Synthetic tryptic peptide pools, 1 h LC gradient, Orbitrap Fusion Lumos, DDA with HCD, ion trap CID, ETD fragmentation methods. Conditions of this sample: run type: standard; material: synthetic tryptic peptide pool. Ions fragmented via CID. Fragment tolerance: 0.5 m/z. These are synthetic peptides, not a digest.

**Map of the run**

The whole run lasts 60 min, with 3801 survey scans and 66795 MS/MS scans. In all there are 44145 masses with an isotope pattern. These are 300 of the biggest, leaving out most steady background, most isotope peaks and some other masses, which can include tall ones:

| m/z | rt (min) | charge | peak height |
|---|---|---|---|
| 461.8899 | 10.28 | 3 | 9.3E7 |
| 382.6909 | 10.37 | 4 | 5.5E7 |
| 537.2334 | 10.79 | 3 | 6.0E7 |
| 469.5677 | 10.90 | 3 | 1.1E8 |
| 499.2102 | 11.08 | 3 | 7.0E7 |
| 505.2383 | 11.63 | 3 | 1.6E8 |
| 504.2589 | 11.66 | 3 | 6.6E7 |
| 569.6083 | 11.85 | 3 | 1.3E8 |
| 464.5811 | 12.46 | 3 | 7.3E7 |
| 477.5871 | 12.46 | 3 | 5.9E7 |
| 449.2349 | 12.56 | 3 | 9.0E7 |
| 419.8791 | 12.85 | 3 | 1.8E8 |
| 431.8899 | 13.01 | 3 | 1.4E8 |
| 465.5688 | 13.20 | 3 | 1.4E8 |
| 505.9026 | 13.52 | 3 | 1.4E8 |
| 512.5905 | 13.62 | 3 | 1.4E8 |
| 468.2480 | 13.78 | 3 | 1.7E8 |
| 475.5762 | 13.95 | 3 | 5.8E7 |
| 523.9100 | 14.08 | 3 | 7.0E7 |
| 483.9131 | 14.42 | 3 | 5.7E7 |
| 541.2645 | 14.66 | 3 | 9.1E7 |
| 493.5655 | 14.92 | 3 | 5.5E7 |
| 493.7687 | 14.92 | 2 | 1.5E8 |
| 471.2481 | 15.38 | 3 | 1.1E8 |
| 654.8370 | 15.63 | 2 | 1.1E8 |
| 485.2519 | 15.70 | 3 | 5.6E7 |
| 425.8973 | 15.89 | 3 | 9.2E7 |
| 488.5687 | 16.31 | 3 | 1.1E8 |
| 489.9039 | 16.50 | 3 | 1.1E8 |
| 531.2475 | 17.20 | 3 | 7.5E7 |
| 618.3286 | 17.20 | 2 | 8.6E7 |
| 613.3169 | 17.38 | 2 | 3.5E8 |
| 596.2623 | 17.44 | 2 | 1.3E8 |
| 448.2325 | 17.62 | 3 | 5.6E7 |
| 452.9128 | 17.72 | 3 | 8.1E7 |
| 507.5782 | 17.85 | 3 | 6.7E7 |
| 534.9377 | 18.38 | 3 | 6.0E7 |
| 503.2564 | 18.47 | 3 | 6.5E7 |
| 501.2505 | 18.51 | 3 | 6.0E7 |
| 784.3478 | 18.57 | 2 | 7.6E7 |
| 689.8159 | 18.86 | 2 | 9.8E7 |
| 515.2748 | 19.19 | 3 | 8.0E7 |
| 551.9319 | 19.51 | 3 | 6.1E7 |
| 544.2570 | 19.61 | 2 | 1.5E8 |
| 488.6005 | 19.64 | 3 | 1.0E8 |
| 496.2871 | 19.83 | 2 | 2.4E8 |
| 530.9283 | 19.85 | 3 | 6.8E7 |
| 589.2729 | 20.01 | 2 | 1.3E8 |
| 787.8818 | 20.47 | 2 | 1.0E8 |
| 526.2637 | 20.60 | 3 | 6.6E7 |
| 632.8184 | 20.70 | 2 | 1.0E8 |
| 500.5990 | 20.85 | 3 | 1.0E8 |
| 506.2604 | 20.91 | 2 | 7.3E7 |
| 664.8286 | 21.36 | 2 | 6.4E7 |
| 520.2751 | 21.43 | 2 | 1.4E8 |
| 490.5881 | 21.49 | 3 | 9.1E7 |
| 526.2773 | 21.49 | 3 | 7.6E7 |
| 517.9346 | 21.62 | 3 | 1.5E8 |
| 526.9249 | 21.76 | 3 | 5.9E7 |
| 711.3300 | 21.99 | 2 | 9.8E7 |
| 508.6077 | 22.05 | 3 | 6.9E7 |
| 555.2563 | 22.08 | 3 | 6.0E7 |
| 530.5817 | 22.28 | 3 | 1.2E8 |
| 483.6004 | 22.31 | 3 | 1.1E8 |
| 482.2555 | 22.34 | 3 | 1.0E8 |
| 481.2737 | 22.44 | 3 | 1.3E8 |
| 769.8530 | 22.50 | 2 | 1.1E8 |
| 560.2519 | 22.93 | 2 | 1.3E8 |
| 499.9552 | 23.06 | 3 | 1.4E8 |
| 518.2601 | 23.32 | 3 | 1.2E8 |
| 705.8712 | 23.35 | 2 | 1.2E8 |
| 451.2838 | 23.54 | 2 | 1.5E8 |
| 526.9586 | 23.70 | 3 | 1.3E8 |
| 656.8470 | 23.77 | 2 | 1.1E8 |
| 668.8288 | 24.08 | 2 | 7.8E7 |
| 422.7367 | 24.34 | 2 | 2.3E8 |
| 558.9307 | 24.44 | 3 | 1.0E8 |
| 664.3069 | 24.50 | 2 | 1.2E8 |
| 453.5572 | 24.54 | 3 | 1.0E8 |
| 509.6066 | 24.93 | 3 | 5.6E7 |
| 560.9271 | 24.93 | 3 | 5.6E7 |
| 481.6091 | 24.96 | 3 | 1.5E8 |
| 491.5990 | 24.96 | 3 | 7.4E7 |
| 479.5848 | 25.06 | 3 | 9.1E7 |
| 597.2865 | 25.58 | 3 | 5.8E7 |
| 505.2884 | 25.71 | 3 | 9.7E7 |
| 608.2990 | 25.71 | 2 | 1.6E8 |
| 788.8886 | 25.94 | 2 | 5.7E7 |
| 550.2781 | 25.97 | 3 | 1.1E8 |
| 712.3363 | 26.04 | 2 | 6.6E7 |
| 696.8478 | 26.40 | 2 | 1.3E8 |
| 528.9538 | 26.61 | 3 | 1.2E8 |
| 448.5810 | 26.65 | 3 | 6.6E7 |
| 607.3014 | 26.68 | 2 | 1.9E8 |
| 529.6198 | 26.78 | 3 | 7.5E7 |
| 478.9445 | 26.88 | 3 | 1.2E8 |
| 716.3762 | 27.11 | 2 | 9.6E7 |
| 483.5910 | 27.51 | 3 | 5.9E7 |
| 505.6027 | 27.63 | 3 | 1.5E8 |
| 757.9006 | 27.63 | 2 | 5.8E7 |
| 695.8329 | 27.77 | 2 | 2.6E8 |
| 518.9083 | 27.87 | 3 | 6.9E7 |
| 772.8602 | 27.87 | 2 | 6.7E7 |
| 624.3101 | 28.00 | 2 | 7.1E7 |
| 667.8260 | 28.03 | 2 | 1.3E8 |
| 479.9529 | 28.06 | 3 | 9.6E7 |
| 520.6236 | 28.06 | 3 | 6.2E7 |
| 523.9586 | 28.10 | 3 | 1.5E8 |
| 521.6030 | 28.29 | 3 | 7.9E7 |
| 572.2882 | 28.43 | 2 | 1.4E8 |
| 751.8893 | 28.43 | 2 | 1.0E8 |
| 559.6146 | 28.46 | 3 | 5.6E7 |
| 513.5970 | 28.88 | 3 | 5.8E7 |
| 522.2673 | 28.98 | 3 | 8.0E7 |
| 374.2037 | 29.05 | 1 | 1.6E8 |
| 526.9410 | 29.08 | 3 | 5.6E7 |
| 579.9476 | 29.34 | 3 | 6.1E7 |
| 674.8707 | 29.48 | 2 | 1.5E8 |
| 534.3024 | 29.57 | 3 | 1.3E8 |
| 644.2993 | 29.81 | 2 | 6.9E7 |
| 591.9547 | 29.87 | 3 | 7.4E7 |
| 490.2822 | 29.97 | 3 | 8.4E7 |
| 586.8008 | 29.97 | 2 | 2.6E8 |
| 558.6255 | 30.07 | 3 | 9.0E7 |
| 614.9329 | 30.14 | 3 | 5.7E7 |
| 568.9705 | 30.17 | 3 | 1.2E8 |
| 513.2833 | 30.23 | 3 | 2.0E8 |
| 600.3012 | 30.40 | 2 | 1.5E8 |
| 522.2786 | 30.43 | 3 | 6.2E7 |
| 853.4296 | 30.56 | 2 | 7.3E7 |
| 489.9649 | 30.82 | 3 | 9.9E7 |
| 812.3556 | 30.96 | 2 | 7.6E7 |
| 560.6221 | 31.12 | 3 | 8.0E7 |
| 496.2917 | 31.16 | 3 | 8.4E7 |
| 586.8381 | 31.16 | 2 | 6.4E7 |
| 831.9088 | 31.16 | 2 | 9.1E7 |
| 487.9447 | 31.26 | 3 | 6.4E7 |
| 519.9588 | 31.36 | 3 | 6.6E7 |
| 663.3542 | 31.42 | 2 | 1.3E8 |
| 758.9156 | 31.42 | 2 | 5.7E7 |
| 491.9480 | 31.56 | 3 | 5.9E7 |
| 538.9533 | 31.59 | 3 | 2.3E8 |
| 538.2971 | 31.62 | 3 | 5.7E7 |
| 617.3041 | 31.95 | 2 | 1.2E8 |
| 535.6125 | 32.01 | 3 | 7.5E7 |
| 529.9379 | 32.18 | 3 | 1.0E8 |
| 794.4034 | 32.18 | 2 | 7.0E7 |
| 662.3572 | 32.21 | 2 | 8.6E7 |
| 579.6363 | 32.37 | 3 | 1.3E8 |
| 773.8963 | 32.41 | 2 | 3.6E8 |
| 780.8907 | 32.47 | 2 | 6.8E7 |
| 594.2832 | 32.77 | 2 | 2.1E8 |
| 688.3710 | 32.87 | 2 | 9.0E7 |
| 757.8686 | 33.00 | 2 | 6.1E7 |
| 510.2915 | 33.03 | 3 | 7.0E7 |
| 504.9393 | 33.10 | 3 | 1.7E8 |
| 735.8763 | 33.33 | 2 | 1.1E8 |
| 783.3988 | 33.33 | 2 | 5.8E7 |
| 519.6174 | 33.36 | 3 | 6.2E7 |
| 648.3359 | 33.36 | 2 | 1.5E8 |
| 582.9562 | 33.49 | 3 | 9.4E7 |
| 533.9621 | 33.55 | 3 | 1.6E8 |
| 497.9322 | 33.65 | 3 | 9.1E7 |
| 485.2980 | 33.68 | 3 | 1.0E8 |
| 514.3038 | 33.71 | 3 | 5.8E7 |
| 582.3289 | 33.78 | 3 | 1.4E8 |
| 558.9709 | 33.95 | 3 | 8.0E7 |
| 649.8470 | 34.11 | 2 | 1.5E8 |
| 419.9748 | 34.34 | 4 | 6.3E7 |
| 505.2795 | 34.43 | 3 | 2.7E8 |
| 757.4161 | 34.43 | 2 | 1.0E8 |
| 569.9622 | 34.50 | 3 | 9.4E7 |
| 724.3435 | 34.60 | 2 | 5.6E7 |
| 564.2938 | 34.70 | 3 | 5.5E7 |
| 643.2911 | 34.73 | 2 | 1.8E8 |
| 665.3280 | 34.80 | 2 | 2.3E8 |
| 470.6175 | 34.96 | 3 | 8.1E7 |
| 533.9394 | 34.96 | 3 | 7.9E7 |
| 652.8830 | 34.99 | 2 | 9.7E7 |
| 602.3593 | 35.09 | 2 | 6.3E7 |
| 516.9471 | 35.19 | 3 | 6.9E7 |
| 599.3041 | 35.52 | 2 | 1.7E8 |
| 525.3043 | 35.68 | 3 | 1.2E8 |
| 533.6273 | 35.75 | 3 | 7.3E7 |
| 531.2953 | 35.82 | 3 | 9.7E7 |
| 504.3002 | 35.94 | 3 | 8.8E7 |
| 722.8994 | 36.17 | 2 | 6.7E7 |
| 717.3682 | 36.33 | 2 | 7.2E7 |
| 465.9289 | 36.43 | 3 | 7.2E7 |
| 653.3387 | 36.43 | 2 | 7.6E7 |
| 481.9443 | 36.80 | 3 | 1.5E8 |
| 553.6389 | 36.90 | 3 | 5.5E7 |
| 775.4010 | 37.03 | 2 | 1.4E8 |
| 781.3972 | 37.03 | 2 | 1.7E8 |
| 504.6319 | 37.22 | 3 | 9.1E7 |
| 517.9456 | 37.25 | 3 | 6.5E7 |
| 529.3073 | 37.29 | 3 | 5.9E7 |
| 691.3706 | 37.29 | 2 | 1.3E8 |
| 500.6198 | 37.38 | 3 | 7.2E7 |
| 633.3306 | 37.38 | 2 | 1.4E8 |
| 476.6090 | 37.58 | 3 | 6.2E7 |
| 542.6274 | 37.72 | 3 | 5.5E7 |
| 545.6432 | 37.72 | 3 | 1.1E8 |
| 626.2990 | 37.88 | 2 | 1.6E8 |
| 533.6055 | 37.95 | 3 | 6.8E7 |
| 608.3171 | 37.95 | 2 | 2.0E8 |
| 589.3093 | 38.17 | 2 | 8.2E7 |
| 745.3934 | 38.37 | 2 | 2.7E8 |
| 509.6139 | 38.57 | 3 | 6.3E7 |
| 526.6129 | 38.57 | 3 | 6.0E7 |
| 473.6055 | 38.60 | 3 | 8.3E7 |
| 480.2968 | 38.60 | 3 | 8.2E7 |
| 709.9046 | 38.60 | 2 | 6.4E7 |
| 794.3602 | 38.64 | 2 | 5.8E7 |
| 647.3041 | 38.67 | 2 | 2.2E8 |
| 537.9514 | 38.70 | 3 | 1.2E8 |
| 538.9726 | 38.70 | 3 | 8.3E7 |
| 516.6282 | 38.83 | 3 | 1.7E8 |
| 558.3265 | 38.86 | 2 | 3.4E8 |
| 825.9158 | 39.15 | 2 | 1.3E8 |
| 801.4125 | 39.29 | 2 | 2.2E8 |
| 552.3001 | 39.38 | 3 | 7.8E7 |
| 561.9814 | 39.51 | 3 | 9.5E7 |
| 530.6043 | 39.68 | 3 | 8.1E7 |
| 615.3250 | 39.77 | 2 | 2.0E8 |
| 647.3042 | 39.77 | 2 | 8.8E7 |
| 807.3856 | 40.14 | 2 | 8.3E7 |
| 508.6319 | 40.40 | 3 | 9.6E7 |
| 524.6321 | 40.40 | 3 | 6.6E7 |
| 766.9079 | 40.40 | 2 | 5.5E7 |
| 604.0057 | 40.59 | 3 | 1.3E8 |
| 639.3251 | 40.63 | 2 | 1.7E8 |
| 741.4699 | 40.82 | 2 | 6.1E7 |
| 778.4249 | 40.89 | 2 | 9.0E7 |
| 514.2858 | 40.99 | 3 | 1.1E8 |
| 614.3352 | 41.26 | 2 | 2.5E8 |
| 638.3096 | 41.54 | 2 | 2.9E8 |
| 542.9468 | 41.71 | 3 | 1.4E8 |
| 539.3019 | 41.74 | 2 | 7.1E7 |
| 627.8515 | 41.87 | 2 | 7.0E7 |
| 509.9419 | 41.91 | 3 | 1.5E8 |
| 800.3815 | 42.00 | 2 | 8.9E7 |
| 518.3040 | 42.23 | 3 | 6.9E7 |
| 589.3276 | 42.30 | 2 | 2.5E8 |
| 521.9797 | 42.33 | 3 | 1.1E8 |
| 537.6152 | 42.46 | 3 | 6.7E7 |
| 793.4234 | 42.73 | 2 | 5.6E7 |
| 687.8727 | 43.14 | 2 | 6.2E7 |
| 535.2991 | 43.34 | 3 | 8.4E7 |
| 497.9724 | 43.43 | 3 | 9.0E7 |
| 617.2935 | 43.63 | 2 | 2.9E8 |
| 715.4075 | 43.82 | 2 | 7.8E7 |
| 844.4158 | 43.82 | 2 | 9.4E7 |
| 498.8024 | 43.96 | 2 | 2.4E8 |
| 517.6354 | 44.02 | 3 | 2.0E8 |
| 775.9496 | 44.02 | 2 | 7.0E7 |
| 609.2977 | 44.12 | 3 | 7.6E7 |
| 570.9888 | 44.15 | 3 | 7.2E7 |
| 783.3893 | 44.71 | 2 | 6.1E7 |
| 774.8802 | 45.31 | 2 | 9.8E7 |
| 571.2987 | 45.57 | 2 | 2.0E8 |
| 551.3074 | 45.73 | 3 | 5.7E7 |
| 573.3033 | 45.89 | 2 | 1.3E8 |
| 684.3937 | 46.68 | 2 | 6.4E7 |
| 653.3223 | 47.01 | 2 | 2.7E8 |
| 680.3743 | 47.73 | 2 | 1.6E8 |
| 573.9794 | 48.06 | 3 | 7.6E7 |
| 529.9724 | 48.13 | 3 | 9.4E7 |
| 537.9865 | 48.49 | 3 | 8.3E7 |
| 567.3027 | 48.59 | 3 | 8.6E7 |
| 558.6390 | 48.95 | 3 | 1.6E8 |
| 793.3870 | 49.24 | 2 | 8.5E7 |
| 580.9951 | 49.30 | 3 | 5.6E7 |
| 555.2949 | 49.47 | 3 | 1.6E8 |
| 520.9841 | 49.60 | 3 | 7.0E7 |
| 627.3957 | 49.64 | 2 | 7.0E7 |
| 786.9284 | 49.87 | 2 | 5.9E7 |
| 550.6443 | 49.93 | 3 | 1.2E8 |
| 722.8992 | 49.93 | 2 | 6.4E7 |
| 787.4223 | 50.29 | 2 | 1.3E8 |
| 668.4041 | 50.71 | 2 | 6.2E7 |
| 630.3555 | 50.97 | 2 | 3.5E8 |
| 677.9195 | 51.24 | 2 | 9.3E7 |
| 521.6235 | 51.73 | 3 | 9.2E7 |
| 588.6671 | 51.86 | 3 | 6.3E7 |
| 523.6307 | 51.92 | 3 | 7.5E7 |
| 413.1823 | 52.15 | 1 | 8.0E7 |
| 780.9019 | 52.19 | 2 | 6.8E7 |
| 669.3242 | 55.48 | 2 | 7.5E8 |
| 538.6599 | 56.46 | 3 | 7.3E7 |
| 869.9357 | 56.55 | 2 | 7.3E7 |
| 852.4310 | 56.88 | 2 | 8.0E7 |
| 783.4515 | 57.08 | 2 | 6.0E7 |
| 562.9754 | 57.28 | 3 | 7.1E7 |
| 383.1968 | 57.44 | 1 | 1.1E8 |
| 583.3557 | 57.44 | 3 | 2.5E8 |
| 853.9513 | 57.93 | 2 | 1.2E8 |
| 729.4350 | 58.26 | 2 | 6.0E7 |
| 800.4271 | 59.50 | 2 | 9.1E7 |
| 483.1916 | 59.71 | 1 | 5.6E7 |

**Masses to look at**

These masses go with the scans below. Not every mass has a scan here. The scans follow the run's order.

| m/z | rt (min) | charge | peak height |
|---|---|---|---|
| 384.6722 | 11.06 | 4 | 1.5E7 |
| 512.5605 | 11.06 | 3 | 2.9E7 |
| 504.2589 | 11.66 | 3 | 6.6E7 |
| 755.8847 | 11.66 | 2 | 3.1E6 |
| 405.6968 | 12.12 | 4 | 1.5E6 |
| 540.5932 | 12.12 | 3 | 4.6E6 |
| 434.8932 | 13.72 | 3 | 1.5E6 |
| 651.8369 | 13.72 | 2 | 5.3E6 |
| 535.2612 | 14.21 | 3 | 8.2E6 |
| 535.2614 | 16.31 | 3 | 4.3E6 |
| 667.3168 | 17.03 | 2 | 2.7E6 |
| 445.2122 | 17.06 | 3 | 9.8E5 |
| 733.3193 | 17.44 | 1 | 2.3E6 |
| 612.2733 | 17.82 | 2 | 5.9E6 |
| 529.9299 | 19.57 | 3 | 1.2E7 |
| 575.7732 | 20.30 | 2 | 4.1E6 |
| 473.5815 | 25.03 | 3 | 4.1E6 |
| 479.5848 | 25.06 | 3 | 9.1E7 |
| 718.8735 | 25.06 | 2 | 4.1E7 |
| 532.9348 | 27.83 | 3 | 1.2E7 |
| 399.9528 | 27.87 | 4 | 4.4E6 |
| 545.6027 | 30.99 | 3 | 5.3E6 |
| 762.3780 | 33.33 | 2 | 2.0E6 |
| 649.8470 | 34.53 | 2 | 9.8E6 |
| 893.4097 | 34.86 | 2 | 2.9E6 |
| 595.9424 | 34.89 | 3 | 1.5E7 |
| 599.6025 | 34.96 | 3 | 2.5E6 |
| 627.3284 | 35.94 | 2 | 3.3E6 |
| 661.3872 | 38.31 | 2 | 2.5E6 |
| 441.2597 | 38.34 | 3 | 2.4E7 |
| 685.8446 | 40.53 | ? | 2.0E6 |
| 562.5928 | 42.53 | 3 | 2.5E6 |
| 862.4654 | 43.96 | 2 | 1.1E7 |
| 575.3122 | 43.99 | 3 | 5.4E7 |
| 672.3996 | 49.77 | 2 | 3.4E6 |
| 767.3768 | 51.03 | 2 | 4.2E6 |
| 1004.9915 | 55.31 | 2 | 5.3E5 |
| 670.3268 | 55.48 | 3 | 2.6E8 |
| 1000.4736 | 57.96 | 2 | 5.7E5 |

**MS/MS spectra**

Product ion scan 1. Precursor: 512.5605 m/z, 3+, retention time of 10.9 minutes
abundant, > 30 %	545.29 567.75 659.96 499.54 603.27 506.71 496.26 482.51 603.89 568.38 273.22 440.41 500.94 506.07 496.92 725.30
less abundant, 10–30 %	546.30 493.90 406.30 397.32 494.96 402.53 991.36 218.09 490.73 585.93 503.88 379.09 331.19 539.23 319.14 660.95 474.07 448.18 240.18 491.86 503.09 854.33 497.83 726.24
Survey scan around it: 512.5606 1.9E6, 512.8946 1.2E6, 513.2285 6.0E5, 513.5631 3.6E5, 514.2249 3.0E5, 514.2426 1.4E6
Fragment annotation: 218.09 b2, 273.22 y5^2, 319.14 y3, 331.19 b3, 379.09 y10^3, 397.32 y7-H2O^2, 402.53 y11^3, 406.30 y7^2, 440.41 y12^3, 448.18 y4, 493.90 y13^3, 496.26 b9^2, 499.54 y9^2, 506.71 parent-H2O^3, 539.23 b5, 545.29 y5, 546.30 y5 13C, 567.75 y10^2, 603.27 y11^2, 659.96 y12^2, 725.30 b7, 726.24 b7 13C, 854.33 b8, 991.36 b9
Candidate peptides:
1. GC(cam)LAHGEEHPEGSR, probability 99%

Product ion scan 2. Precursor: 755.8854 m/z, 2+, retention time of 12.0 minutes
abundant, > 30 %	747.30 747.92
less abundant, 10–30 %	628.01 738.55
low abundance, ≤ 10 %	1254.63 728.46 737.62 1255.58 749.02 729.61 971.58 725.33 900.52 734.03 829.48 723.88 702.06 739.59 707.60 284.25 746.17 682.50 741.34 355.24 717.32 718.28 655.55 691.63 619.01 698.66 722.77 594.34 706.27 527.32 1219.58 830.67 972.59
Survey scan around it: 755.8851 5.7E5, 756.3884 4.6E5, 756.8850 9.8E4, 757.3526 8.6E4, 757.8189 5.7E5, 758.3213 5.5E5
Fragment annotation: 628.01 y12^2, 728.46 y6, 729.61 y6 13C, 747.30 parent-H2O^2, 829.48 y7, 830.67 y7 13C, 900.52 y8, 971.58 y9, 972.59 y9 13C, 1254.63 y12, 1255.58 y12 13C
Candidate peptides:
1. QQPGEAATPQAKER, probability 90%

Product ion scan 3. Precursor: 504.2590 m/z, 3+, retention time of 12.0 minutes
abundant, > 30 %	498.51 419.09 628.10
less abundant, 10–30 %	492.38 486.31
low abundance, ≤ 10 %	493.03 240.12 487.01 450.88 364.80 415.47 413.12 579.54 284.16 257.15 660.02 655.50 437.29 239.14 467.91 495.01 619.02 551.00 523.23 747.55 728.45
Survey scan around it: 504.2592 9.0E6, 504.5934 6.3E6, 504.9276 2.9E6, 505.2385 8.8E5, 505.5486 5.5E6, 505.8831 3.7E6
Fragment annotation: 240.12 b2-NH3, 257.15 b2, 364.80 y6^2, 415.47 y7^2, 419.09 y12^3, 450.88 y8^2, 486.31 y9^2 or y4-NH3, 498.51 parent-H2O^3, 579.54 y11^2, 628.10 y12^2, 660.02 b13-H2O^2
Candidate peptides:
1. QQPGEAATPQAKER, probability 99%

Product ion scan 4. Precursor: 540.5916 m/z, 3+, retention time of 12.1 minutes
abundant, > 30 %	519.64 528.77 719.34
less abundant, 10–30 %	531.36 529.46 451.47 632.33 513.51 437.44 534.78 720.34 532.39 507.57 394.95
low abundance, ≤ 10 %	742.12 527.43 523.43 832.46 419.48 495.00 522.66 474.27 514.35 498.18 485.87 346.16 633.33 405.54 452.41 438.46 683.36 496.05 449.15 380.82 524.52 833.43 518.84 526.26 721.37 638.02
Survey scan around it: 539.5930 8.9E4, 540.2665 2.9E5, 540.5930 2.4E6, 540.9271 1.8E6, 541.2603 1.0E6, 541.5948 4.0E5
Fragment annotation: 346.16 y3, 394.95 b6^2, 451.47 b7^2, 474.27 y4, 495.00 b8^2 or y13^3, 531.36 y5, 534.78 parent-H2O^3, 632.33 y6, 633.33 y6 13C, 638.02 b11^2, 719.34 y7, 720.34 y7 13C, 742.12 y13^2, 832.46 y8, 833.43 y8 13C
Candidate peptides:
1. HM(ox)M(ox)KEVLSTGQGNR, probability 99%

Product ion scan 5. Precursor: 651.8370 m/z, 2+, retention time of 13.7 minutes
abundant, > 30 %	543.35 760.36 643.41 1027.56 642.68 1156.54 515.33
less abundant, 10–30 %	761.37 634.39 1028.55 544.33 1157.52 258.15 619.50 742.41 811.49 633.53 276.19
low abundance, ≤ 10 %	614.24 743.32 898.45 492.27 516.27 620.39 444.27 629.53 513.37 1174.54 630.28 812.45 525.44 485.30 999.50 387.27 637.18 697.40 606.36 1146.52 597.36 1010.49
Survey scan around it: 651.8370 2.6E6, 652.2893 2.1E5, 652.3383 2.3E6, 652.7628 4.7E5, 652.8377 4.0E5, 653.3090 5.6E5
Fragment annotation: 258.15 y2-H2O, 276.19 y2, 387.27 y3-H2O, 444.27 b4, 492.27 y4, 515.33 a5, 525.44 b5-H2O, 543.35 b5, 544.33 b5 13C, 606.36 y5, 642.68 parent-H2O^2, 697.40 b7, 742.41 y7-H2O, 760.36 y7, 761.37 y7 13C, 811.49 b8, 812.45 b8 13C, 898.45 b9, 999.50 a10, 1010.49 b10-NH3, 1027.56 b10, 1028.55 b10 13C, 1146.52 y11, 1156.54 b11, 1157.52 b11 13C
Candidate peptides:
1. RISSVPGNSEEK, probability 99%

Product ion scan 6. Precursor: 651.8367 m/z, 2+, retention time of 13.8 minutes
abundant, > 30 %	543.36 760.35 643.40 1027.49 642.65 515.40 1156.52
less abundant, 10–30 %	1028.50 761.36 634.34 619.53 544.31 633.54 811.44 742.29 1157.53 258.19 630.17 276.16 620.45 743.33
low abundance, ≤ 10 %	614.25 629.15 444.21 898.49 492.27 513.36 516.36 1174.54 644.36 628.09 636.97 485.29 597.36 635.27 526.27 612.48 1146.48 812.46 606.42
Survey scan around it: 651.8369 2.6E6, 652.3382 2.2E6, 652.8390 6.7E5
Same precursor as scan 5 and at about the same time. Recurring here: that scan's b9, b10, b11, y2, y4, y5, y7 and y11.
Fragment annotation: 258.19 y2-H2O, 276.16 y2, 444.21 b4, 492.27 y4, 515.40 a5, 526.27 b5-NH3, 543.36 b5, 544.31 b5 13C, 606.42 y5, 612.48 a6, 642.65 parent-H2O^2, 742.29 y7-H2O, 760.35 y7, 761.36 y7 13C, 811.44 b8, 812.46 b8 13C, 898.49 b9, 1027.49 b10, 1028.50 b10 13C, 1146.48 y11, 1156.52 b11, 1157.53 b11 13C
Candidate peptides:
1. RISSVPGNSEEK, probability 99%

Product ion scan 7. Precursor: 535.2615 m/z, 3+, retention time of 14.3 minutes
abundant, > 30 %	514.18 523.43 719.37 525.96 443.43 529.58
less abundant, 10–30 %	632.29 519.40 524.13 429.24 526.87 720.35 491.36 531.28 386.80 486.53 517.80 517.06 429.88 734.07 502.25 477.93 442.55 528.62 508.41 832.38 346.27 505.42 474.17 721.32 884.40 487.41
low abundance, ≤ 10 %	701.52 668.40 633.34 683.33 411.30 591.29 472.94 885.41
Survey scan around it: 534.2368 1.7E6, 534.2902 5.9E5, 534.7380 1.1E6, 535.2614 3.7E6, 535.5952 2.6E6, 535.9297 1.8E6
Compared with scan 4, this peptide measures about 15.99 Da lighter. The peaks in common include scan 4's y3, y4, y5, y6, y7 and y8. Moved by the same mass, divided by the ion's charge: that scan's b6^2 to 386.80, b7^2 to 443.43, y13^2 to 734.07.
Fragment annotation: 346.27 y3, 386.80 b6^2, 443.43 b7^2, 474.17 y4, 529.58 parent-H2O^3, 531.28 y5, 632.29 y6, 633.34 y6 13C, 668.40 y12^2, 719.37 y7, 720.35 y7 13C, 734.07 y13^2, 832.38 y8
Candidate peptides:
1. HMM(ox)KEVLSTGQGNR, probability 80%
2. HM(ox)MKEVLSTGQGNR, probability 15%

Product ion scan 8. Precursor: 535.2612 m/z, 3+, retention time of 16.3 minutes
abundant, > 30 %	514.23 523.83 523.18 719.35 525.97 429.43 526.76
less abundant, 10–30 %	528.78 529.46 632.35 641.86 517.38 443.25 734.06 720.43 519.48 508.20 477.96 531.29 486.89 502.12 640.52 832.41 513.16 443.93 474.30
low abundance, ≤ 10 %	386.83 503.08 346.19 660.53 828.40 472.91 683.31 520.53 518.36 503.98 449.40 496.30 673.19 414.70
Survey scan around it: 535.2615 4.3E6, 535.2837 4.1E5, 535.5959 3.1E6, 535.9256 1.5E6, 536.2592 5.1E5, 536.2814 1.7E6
Relative to scan 4, the neutral mass is about 15.99 Da lighter. The peaks in common include that scan's y3, y4, y5, y6, y7 and y8. Shifted by that mass, divided by the ion's charge: scan 4's b6^2 to 386.83, b7^2 to 443.25, y13^2 to 734.06.
Fragment annotation: 346.19 y3, 386.83 b6^2, 443.25 b7^2, 474.30 y4, 477.96 b8-H2O^2, 486.89 b8^2, 529.46 parent-H2O^3, 531.29 y5, 632.35 y6, 660.53 y12^2, 673.19 b5, 719.35 y7, 720.43 y7 13C, 734.06 y13^2, 832.41 y8
Candidate peptides:
1. HM(ox)MKEVLSTGQGNR, probability 65%
2. HMM(ox)KEVLSTGQGNR, probability 35%

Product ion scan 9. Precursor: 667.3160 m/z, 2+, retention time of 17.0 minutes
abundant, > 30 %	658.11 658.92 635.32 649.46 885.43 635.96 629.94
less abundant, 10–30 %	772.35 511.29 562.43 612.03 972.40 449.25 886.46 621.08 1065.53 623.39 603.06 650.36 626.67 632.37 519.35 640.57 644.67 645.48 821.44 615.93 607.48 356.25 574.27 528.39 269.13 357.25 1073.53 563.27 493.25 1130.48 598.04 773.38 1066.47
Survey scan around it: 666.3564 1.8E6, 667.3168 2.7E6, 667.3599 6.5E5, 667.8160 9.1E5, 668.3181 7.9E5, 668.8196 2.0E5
Fragment annotation: 269.13 b2, 449.25 y5, 562.43 y6, 563.27 y6 13C, 629.94 b11^2, 658.11 parent-H2O^2, 772.35 b6, 885.43 b7, 886.46 b7 13C, 972.40 b8, 1065.53 y10, 1066.47 y10 13C, 1073.53 b9, 1130.48 b10
Candidate peptides:
1. HMM(ox)KEVLSTGQG, probability 98%

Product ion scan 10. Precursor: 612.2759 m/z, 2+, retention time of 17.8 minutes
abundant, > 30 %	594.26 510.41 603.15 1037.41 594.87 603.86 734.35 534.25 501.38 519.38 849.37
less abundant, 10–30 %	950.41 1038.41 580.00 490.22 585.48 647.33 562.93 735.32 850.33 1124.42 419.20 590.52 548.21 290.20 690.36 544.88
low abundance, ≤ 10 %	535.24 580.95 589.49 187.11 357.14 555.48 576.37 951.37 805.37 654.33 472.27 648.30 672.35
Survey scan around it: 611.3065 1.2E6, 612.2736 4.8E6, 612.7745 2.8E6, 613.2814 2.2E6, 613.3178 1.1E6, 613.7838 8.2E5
Fragment annotation: 187.11 b2, 290.20 y2, 357.14 b4-H2O, 419.20 y3, 472.27 b5-H2O, 490.22 b5, 510.41 y9-H2O^2, 519.38 y9^2, 534.25 y4, 535.24 y4 13C, 562.93 y10^2, 603.15 parent-H2O^2, 647.33 y5, 648.30 y5 13C, 672.35 b7-H2O, 690.36 b7, 734.35 y6, 735.32 y6 13C, 805.37 b8, 849.37 y7, 850.33 y7 13C, 950.41 y8, 951.37 y8 13C, 1037.41 y9, 1038.41 y9 13C, 1124.42 y10
Candidate peptides:
1. VSSTDSLDEDR, probability 99%

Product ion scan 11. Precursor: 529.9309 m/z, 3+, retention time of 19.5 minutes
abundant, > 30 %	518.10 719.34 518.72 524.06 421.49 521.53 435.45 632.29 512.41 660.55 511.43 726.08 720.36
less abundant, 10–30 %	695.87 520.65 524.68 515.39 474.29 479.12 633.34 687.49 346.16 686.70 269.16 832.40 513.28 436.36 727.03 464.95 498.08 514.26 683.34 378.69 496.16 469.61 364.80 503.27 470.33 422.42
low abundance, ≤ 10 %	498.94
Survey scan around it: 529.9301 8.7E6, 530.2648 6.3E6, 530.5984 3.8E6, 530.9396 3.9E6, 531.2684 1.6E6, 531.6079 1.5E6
Compared with scan 4, this peptide measures about 31.98 Da lighter. Shared peaks include that scan's y3, y4, y6, y7 and y8. Moved by the same mass, divided by the ion's charge: scan 4's b6^2 to 378.69, b7^2 to 435.45, y13^2 to 726.08.
Fragment annotation: 269.16 b2, 346.16 y3, 378.69 b6^2, 435.45 b7^2, 474.29 y4, 524.06 parent-H2O^3, 632.29 y6, 633.34 y6 13C, 660.55 y12^2, 719.34 y7, 720.36 y7 13C, 726.08 y13^2, 832.40 y8
Candidate peptides:
1. HMMKEVLSTGQGNR, probability 99%

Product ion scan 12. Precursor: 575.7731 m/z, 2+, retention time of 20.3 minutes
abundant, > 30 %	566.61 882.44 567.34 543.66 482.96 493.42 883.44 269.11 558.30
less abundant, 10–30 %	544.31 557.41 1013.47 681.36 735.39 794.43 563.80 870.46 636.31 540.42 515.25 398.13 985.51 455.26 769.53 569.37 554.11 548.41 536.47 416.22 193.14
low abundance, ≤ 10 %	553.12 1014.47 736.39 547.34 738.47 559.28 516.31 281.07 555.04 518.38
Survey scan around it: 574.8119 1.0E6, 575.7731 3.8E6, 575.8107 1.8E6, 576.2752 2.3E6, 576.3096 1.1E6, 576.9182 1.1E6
Fragment annotation: 269.11 b2, 281.07 y2, 398.13 b3-H2O, 416.22 b3, 493.42 b8^2, 515.25 b4, 566.61 parent-H2O^2, 636.31 y5, 735.39 y6, 736.39 y6 13C, 870.46 b7, 882.44 y7, 883.44 y7 13C, 985.51 b8, 1013.47 y8, 1014.47 y8 13C
Candidate peptides:
1. HMFVKQVDM(ox), probability 99%

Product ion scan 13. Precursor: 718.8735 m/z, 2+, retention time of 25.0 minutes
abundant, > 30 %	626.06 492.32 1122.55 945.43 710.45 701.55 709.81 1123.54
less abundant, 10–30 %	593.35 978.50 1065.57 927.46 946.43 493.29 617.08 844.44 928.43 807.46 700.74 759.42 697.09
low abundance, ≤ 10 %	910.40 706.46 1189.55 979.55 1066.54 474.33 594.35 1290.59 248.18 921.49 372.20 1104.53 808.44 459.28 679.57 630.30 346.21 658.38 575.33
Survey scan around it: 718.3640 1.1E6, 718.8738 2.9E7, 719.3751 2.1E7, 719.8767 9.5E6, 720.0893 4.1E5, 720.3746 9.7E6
Fragment annotation: 248.18 y2, 372.20 b4, 459.28 b5, 474.33 y4-H2O, 492.32 y4, 493.29 y4 13C, 575.33 y5-H2O, 593.35 y5, 594.35 y5 13C, 617.08 y12-H2O^2, 626.06 y12^2, 630.30 b7, 706.46 y6, 709.81 parent-H2O^2, 807.46 y7, 808.44 y7 13C, 844.44 b9, 921.49 y8, 927.46 b10-H2O, 945.43 b10, 946.43 b10 13C, 978.50 y9, 979.55 y9 13C, 1065.57 y10, 1066.54 y10 13C, 1104.53 y11-H2O, 1122.55 y11, 1123.54 y11 13C, 1189.55 b12, 1290.59 b13
Candidate peptides:
1. GEKGSGNTLTPFTK, probability 99%

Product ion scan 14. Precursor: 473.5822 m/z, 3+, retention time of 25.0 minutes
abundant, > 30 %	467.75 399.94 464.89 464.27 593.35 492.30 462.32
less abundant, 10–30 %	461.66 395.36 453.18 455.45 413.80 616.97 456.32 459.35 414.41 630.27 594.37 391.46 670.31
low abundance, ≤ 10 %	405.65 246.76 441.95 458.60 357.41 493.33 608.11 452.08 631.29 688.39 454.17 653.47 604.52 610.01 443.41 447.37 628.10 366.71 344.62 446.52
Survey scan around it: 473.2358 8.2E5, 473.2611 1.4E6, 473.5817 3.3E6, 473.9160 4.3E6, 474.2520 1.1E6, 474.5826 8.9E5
Relative to scan 13, the neutral mass is about 18.01 Da lighter. Shared peaks include that scan's b5, b7, y4 and y5. Moved by the same mass, divided by the ion's charge: that scan's y12^2 to 616.97.
Fragment annotation: 246.76 y4^2, 357.41 b8^2, 395.36 y7^2 or y3, 413.80 b9^2, 455.45 b10-H2O^2, 459.35 b5, 464.27 b10^2, 467.75 parent-H2O^3, 492.30 y4, 493.33 y4 13C, 593.35 y5, 594.37 y5 13C, 616.97 y12^2, 630.27 b7, 688.39 y6-H2O
Candidate peptides:
1. GEKGSGNT(-h2o)LTPFTK, probability 75%

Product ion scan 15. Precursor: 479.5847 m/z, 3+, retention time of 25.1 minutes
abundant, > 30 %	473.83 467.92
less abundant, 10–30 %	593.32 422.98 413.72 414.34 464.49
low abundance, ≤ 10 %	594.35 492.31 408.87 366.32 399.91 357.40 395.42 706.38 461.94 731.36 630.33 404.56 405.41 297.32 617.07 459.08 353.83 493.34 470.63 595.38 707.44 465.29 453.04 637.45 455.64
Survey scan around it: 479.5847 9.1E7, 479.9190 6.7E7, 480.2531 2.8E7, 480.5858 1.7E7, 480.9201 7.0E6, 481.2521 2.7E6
Same neutral mass as scan 13, at another charge and at about the same time. The peaks in common include that scan's b7, y4, y5 and y6.
Fragment annotation: 366.32 b8^2, 413.72 b9-H2O^2, 422.98 b9^2, 464.49 b10-H2O^2, 492.31 y4, 493.34 y4 13C, 593.32 y5, 594.35 y5 13C, 630.33 b7, 706.38 y6, 707.44 y6 13C, 731.36 b8
Candidate peptides:
1. GEKGSGNTLTPFTK, probability 99%

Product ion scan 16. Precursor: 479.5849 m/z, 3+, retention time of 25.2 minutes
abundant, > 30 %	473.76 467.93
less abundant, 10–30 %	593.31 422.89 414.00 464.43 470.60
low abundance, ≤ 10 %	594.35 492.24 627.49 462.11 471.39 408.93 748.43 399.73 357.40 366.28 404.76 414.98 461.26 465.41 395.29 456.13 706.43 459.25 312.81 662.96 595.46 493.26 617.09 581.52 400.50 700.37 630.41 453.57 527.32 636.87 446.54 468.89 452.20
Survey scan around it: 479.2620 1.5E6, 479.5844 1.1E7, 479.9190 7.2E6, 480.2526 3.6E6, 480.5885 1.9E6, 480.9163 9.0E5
The same neutral mass as scan 13, in a different charge state and at about the same time. Recurring here: scan 13's b5, y4, y5 and y6.
Fragment annotation: 366.28 b8^2, 395.29 y3, 414.00 b9-H2O^2, 422.89 b9^2, 459.25 b5, 464.43 b10-H2O^2, 492.24 y4, 493.26 y4 13C, 593.31 y5, 594.35 y5 13C, 706.43 y6
Candidate peptides:
1. GEKGSGNTLTPFTK, probability 99%

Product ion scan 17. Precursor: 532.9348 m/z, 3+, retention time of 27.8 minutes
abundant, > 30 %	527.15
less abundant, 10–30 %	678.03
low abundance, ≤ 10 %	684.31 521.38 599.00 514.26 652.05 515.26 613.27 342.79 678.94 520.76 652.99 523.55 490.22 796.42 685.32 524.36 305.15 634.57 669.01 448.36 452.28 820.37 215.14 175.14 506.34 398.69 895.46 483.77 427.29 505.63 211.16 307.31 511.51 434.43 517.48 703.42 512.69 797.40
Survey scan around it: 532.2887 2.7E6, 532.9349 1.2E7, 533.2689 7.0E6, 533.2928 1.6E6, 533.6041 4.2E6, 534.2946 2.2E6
Fragment annotation: 175.14 y1, 215.14 a2, 427.29 y3, 521.38 b10^2, 527.15 parent-H2O^3, 599.00 y10^2, 613.27 y5, 634.57 y11^2, 678.03 y12^2, 684.31 y6, 685.32 y6 13C, 796.42 b7-H2O, 895.46 b8-H2O
Candidate peptides:
1. ELSAWRAVAGEHDR, probability 99%

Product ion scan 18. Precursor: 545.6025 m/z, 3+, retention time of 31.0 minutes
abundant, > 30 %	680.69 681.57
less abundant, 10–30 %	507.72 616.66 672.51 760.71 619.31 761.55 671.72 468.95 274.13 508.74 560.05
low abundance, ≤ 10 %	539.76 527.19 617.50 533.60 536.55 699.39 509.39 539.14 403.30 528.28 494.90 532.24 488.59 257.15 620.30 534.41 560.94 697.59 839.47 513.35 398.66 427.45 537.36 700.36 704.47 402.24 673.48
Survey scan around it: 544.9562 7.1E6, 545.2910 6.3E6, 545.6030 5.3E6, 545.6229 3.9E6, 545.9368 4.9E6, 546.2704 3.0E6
Fragment annotation: 257.15 b4^2, 398.66 b6^2, 403.30 y3, 427.45 b7^2, 468.95 y8^2, 513.35 b4, 532.24 y4, 539.76 parent-H2O^3, 616.66 b10^2, 619.31 y5 or y10^2, 697.59 y11^2, 699.39 b5, 700.36 b5 13C, 839.47 y7
Candidate peptides:
1. LQRDWPGYSEIDR, probability 99%

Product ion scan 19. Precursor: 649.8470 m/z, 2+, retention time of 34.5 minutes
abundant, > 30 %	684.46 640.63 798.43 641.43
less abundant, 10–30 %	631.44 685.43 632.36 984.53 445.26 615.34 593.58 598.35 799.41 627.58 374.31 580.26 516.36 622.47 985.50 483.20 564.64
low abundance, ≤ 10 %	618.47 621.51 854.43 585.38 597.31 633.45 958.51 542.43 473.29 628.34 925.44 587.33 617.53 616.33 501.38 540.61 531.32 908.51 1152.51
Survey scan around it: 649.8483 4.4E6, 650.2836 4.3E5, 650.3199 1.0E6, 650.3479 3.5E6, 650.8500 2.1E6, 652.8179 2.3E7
Fragment annotation: 374.31 y4, 445.26 y5, 473.29 a5, 483.20 b5-H2O, 501.38 b5, 516.36 y6, 593.58 y13^2, 597.31 b6-H2O, 598.35 b6-NH3, 615.34 b6, 616.33 b6 13C, 640.63 parent-H2O^2, 684.46 y8, 685.43 y8 13C, 798.43 y9, 799.41 y9 13C, 854.43 b9, 908.51 b10-NH3, 925.44 b10, 984.53 y10, 985.50 y10 13C, 1152.51 b13
Candidate peptides:
1. IGGSWNPAAAGGLK, probability 99%

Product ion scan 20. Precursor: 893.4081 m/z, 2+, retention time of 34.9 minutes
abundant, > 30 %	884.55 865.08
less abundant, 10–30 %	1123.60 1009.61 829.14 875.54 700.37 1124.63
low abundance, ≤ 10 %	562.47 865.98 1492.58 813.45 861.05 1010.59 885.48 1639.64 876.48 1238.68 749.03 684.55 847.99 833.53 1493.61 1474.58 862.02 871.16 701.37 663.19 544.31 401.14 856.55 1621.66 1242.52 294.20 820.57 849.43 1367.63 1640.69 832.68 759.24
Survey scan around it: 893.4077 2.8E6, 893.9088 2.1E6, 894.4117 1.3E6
Fragment annotation: 294.20 y2, 401.14 b3-H2O, 544.31 y4, 562.47 y9^2, 663.19 b5, 684.55 y11^2, 700.37 y5, 701.37 y5 13C, 749.03 y12^2, 759.24 b6-H2O, 813.45 y6, 829.14 y13^2, 884.55 parent-H2O^2, 1009.61 y8, 1010.59 y8 13C, 1123.60 y9, 1124.63 y9 13C, 1238.68 y10, 1242.52 b10, 1367.63 y11, 1474.58 b12-H2O, 1492.58 b12, 1493.61 b12 13C, 1621.66 b13-H2O, 1639.64 b13, 1640.69 b13 13C
Candidate peptides:
1. EC(cam)EEDNPVIRSYFK, probability 99%

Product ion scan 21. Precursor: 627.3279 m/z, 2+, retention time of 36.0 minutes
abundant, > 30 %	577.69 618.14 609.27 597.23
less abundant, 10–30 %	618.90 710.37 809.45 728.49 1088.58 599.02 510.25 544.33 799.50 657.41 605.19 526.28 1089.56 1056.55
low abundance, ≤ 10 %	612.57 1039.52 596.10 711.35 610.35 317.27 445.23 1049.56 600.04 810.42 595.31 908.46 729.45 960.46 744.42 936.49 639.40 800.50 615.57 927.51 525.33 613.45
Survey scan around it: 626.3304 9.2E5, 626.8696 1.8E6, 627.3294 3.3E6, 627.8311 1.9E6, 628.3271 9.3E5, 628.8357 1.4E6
Fragment annotation: 445.23 b4, 510.25 y4, 526.28 b5-H2O, 544.33 b5, 597.23 y5, 618.14 parent-H2O^2, 639.40 b6-H2O, 657.41 b6, 710.37 y6, 711.35 y6 13C, 744.42 b7, 809.45 y7, 810.42 y7 13C, 908.46 y8, 960.46 b9, 1039.52 y9, 1088.58 b10, 1089.56 b10 13C
Candidate peptides:
1. LTMVVLSSEKM(ox), probability 99%

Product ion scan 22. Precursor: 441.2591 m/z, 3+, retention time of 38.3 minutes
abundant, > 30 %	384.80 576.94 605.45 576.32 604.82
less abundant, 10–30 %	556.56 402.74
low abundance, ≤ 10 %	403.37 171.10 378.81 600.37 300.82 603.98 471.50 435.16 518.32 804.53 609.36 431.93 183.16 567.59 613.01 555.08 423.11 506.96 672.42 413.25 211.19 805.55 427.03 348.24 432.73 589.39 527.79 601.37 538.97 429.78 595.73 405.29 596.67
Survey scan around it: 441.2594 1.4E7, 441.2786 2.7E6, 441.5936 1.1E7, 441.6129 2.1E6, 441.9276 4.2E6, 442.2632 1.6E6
Fragment annotation: 171.10 b2, 384.80 y10^3, 402.74 y7^2, 471.50 y8^2, 518.32 b5, 576.32 y10^2, 604.82 y11^2, 804.53 y7, 805.55 y7 13C
Candidate peptides:
1. LGPLHPSFNLVK, probability 99%

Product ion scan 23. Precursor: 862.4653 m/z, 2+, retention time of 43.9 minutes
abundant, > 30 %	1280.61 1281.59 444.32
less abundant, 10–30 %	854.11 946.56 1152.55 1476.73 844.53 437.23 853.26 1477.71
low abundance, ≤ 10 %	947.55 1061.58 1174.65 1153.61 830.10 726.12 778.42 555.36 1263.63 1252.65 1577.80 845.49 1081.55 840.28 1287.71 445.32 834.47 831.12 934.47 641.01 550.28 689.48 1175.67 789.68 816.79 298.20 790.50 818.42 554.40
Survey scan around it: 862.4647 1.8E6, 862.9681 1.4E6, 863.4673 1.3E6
Fragment annotation: 437.23 b3, 444.32 y4, 445.32 y4 13C, 550.28 b4, 554.40 y5-H2O, 555.36 y5-NH3, 641.01 b10^2, 689.48 b11^2, 726.12 y12^2, 778.42 b6, 853.26 parent-H2O^2, 934.47 b7, 946.56 y8, 947.55 y8 13C, 1061.58 y9, 1081.55 b8, 1152.55 b9, 1153.61 b9 13C, 1174.65 y10, 1175.67 y10 13C, 1252.65 a10, 1263.63 b10-NH3, 1280.61 b10, 1281.59 b10 13C, 1287.71 y11, 1476.73 b12, 1477.71 b12 13C, 1577.80 b13
Candidate peptides:
1. C(cam)LYLLDRFAQPVTK, probability 99%

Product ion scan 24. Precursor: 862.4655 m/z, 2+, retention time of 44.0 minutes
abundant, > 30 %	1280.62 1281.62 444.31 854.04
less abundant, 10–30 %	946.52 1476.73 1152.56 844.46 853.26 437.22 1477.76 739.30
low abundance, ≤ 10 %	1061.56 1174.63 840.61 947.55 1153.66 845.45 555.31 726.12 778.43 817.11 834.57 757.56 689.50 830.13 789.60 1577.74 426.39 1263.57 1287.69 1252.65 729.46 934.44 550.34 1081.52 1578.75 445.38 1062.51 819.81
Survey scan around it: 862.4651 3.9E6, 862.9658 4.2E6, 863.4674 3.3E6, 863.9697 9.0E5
The same precursor as scan 23 and at about the same time. Recurring here: scan 23's b12, b13, y4, y8, y9, y10, y11 and y12^2.
Fragment annotation: 426.39 y4-H2O, 437.22 b3, 444.31 y4, 445.38 y4 13C, 550.34 b4, 555.31 y5-NH3, 689.50 b11^2, 726.12 y12^2, 778.43 b6, 853.26 parent-H2O^2, 934.44 b7, 946.52 y8, 947.55 y8 13C, 1061.56 y9, 1062.51 y9 13C, 1081.52 b8, 1152.56 b9, 1153.66 b9 13C, 1174.63 y10, 1252.65 a10, 1263.57 b10-NH3, 1280.62 b10, 1281.62 b10 13C, 1287.69 y11, 1476.73 b12, 1477.76 b12 13C, 1577.74 b13, 1578.75 b13 13C
Candidate peptides:
1. C(cam)LYLLDRFAQPVTK, probability 99%

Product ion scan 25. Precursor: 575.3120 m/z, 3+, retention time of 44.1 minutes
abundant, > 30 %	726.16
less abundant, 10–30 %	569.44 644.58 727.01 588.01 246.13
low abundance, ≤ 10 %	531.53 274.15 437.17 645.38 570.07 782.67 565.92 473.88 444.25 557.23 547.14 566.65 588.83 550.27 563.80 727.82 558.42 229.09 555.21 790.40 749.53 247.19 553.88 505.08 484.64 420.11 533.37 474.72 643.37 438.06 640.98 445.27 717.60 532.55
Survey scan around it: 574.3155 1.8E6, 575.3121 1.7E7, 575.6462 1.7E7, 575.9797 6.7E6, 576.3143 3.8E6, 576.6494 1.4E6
Same neutral mass as scan 23, in a different charge state and at about the same time. Shared peaks include that scan's b3, y4 and y12^2.
Fragment annotation: 246.13 a2, 274.15 b2, 437.17 b3, 438.06 b3 13C, 444.25 y4, 473.88 y8^2, 531.53 y9^2, 569.44 parent-H2O^3, 588.01 y10^2, 644.58 y11^2, 726.16 y12^2, 782.67 y13^2
Candidate peptides:
1. C(cam)LYLLDRFAQPVTK, probability 99%

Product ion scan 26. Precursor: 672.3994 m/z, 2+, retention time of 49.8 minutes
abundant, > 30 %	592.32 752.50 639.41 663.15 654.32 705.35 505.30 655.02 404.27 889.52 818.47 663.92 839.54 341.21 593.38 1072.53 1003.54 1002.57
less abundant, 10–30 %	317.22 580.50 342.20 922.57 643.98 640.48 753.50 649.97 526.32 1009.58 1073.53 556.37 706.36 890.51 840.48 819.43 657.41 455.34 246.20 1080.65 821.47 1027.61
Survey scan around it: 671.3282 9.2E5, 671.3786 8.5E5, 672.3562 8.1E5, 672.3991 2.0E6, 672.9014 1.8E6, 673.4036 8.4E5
Fragment annotation: 246.20 y2, 317.22 y3, 342.20 b3, 404.27 y4, 455.34 b4, 505.30 y5, 526.32 b5, 592.32 y6, 593.38 y6 13C, 639.41 b6, 640.48 b6 13C, 663.15 parent-H2O^2, 705.35 y7, 706.36 y7 13C, 752.50 b7, 753.50 b7 13C, 818.47 y8, 819.43 y8 13C, 821.47 b8-H2O, 839.54 b8, 840.48 b8 13C, 889.52 y9, 890.51 y9 13C, 922.57 b9-H2O, 1002.57 y10, 1009.58 b10-H2O, 1027.61 b10, 1080.65 b11-H2O
Candidate peptides:
1. VELIALISTSAAR, probability 99%

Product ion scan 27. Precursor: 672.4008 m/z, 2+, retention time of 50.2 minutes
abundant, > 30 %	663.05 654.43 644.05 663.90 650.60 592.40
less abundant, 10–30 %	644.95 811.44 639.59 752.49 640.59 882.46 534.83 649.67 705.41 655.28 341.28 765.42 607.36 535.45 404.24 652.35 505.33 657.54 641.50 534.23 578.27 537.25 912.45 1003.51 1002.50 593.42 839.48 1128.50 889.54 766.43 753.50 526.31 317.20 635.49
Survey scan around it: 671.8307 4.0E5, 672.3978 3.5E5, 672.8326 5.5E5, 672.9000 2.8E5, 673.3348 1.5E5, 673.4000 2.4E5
Same precursor as scan 26 and at about the same time. Shared peaks include scan 26's b8, y3, y4, y5, y6, y7, y9 and y10.
Fragment annotation: 317.20 y3, 404.24 y4, 505.33 y5, 526.31 b5, 592.40 y6, 593.42 y6 13C, 639.59 b6, 663.05 parent-H2O^2, 705.41 y7, 752.49 b7, 753.50 b7 13C, 839.48 b8, 889.54 y9, 1002.50 y10
Candidate peptides:
1. VELIALISTSAAR, probability 99%

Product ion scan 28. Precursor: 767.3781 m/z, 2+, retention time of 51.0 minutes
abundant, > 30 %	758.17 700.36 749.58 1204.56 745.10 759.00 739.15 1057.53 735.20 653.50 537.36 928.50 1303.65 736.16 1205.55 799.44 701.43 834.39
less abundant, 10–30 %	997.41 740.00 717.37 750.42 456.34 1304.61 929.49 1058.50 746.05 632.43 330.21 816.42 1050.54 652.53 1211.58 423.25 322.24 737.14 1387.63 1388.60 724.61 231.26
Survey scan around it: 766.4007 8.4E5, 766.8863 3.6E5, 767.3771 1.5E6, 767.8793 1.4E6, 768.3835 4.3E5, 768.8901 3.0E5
Fragment annotation: 231.26 b2, 330.21 b3, 423.25 y3, 537.36 y4, 652.53 y10^2, 700.36 y5, 701.43 y5 13C, 735.20 b6, 758.17 parent-H2O^2, 799.44 y6, 816.42 b7-H2O, 834.39 b7, 928.50 y7, 929.49 y7 13C, 997.41 b8, 1057.53 y8, 1058.50 y8 13C, 1204.56 y9, 1205.55 y9 13C, 1303.65 y10, 1304.61 y10 13C, 1387.63 b11, 1388.60 b11 13C
Candidate peptides:
1. TEVFEEVYNYLK, probability 99%

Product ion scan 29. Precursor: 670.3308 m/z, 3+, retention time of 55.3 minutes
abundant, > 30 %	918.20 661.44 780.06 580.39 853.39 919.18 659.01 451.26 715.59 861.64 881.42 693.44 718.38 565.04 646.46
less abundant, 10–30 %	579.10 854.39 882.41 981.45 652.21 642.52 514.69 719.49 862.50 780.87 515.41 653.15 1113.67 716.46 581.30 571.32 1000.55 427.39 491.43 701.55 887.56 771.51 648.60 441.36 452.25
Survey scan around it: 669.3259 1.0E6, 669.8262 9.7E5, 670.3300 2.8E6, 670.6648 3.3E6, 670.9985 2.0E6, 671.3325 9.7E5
Fragment annotation: 427.39 y6^2, 441.36 b6^2, 451.26 y3, 452.25 y3 13C, 491.43 y7^2, 514.69 b7^2, 565.04 y8^2, 571.32 b4, 579.10 b8^2, 580.39 y4, 581.30 y4 13C, 646.46 y9^2, 659.01 b9^2, 693.44 y5, 715.59 b10^2, 718.38 b5, 719.49 b5 13C, 780.06 b11^2, 853.39 y6, 854.39 y6 13C, 861.64 b12^2, 881.42 b6, 882.41 b6 13C, 918.20 b13^2, 981.45 y7
Candidate peptides:
1. RDWLFYFQC(cam)IEYIR, probability 99%

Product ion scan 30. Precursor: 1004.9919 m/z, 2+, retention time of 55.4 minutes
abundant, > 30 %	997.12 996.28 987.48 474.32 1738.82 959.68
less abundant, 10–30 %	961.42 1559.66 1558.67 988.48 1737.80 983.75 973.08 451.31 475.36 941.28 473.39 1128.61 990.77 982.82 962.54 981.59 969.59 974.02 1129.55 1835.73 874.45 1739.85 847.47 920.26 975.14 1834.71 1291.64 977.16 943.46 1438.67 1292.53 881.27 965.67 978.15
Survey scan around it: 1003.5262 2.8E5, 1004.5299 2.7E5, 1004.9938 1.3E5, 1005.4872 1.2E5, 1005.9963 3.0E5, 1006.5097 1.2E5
Same neutral mass as scan 29, at another charge and at about the same time. The peaks in common include that scan's b6, y3 and y7.
Fragment annotation: 451.31 y3, 881.27 b6, 981.59 y7, 996.28 parent-H2O^2, 1128.61 y8, 1129.55 y8 13C, 1291.64 y9, 1292.53 y9 13C, 1438.67 y10, 1558.67 b11, 1559.66 b11 13C, 1737.80 y12, 1738.82 y12 13C, 1834.71 b13
Candidate peptides:
1. RDWLFYFQC(cam)IEYIR, probability 99%

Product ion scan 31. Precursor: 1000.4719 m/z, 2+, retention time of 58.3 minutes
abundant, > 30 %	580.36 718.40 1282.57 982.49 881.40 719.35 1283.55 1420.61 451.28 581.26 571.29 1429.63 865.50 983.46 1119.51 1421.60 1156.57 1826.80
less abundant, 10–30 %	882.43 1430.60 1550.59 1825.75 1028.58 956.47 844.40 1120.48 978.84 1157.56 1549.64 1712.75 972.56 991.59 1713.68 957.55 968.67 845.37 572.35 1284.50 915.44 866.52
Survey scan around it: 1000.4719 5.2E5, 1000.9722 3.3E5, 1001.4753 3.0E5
Compared with scan 30, this peptide measures about 9.04 Da lighter. Recurring here: that scan's b6 and y3. Moved by the same mass: that scan's b11 to 1549.64, b13 to 1825.75, y7 to 972.56, y8 to 1119.51, y9 to 1282.57.
Fragment annotation: 451.28 y3, 571.29 b4, 572.35 b4 13C, 580.36 y4, 581.26 y4 13C, 718.40 b5, 719.35 b5 13C, 844.40 y6, 845.37 y6 13C, 881.40 b6, 882.43 b6 13C, 972.56 y7, 991.59 parent-H2O^2, 1028.58 b7, 1119.51 y8, 1120.48 y8 13C, 1156.57 b8, 1157.56 b8 13C, 1282.57 y9, 1283.55 y9 13C, 1420.61 b10, 1421.60 b10 13C, 1429.63 y10, 1430.60 y10 13C, 1549.64 b11, 1712.75 b12, 1713.68 b12 13C, 1825.75 b13, 1826.80 y13-NH3
Candidate peptides:
1. RDWLFYFQC(triox)IEYIR, probability 90%

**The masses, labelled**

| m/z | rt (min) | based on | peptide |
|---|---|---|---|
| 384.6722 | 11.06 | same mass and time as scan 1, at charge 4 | GC(cam)LAHGEEHPEGSR |
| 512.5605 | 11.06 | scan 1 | GC(cam)LAHGEEHPEGSR |
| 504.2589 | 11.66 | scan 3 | QQPGEAATPQAKER |
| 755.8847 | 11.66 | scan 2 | QQPGEAATPQAKER |
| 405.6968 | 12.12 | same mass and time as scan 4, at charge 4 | HM(ox)M(ox)KEVLSTGQGNR |
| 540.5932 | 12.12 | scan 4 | HM(ox)M(ox)KEVLSTGQGNR |
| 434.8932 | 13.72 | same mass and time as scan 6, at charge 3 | RISSVPGNSEEK |
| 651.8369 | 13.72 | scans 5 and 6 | RISSVPGNSEEK |
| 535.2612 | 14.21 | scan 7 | HMM(ox)KEVLSTGQGNR (site uncertain) |
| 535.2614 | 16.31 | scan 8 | HM(ox)MKEVLSTGQGNR (site uncertain) |
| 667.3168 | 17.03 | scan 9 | HMM(ox)KEVLSTGQG |
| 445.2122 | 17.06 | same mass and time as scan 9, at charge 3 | HMM(ox)KEVLSTGQG |
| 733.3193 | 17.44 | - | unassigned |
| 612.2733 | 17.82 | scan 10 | VSSTDSLDEDR |
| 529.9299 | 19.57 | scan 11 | HMMKEVLSTGQGNR |
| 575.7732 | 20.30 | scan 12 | HMFVKQVDM(ox) |
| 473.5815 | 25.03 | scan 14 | GEKGSGNT(-h2o)LTPFTK (uncertain) |
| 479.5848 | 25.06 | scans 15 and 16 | GEKGSGNTLTPFTK |
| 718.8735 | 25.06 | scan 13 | GEKGSGNTLTPFTK |
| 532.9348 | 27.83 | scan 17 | ELSAWRAVAGEHDR |
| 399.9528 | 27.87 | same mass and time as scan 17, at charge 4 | ELSAWRAVAGEHDR |
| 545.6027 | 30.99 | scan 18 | LQRDWPGYSEIDR |
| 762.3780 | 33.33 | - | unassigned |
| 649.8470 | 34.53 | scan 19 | IGGSWNPAAAGGLK |
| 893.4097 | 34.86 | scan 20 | EC(cam)EEDNPVIRSYFK |
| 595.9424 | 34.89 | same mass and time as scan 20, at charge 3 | EC(cam)EEDNPVIRSYFK |
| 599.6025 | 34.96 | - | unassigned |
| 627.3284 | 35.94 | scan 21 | LTMVVLSSEKM(ox) |
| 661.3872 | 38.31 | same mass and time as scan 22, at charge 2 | LGPLHPSFNLVK |
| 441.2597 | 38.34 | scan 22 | LGPLHPSFNLVK |
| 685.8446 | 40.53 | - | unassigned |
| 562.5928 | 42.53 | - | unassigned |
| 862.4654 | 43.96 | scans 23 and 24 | C(cam)LYLLDRFAQPVTK |
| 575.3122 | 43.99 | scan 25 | C(cam)LYLLDRFAQPVTK |
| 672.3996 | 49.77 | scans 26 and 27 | VELIALISTSAAR |
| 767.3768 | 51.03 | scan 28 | TEVFEEVYNYLK |
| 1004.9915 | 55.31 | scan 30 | RDWLFYFQC(cam)IEYIR |
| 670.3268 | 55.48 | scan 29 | RDWLFYFQC(cam)IEYIR |
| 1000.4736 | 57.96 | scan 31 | RDWLFYFQC(triox)IEYIR |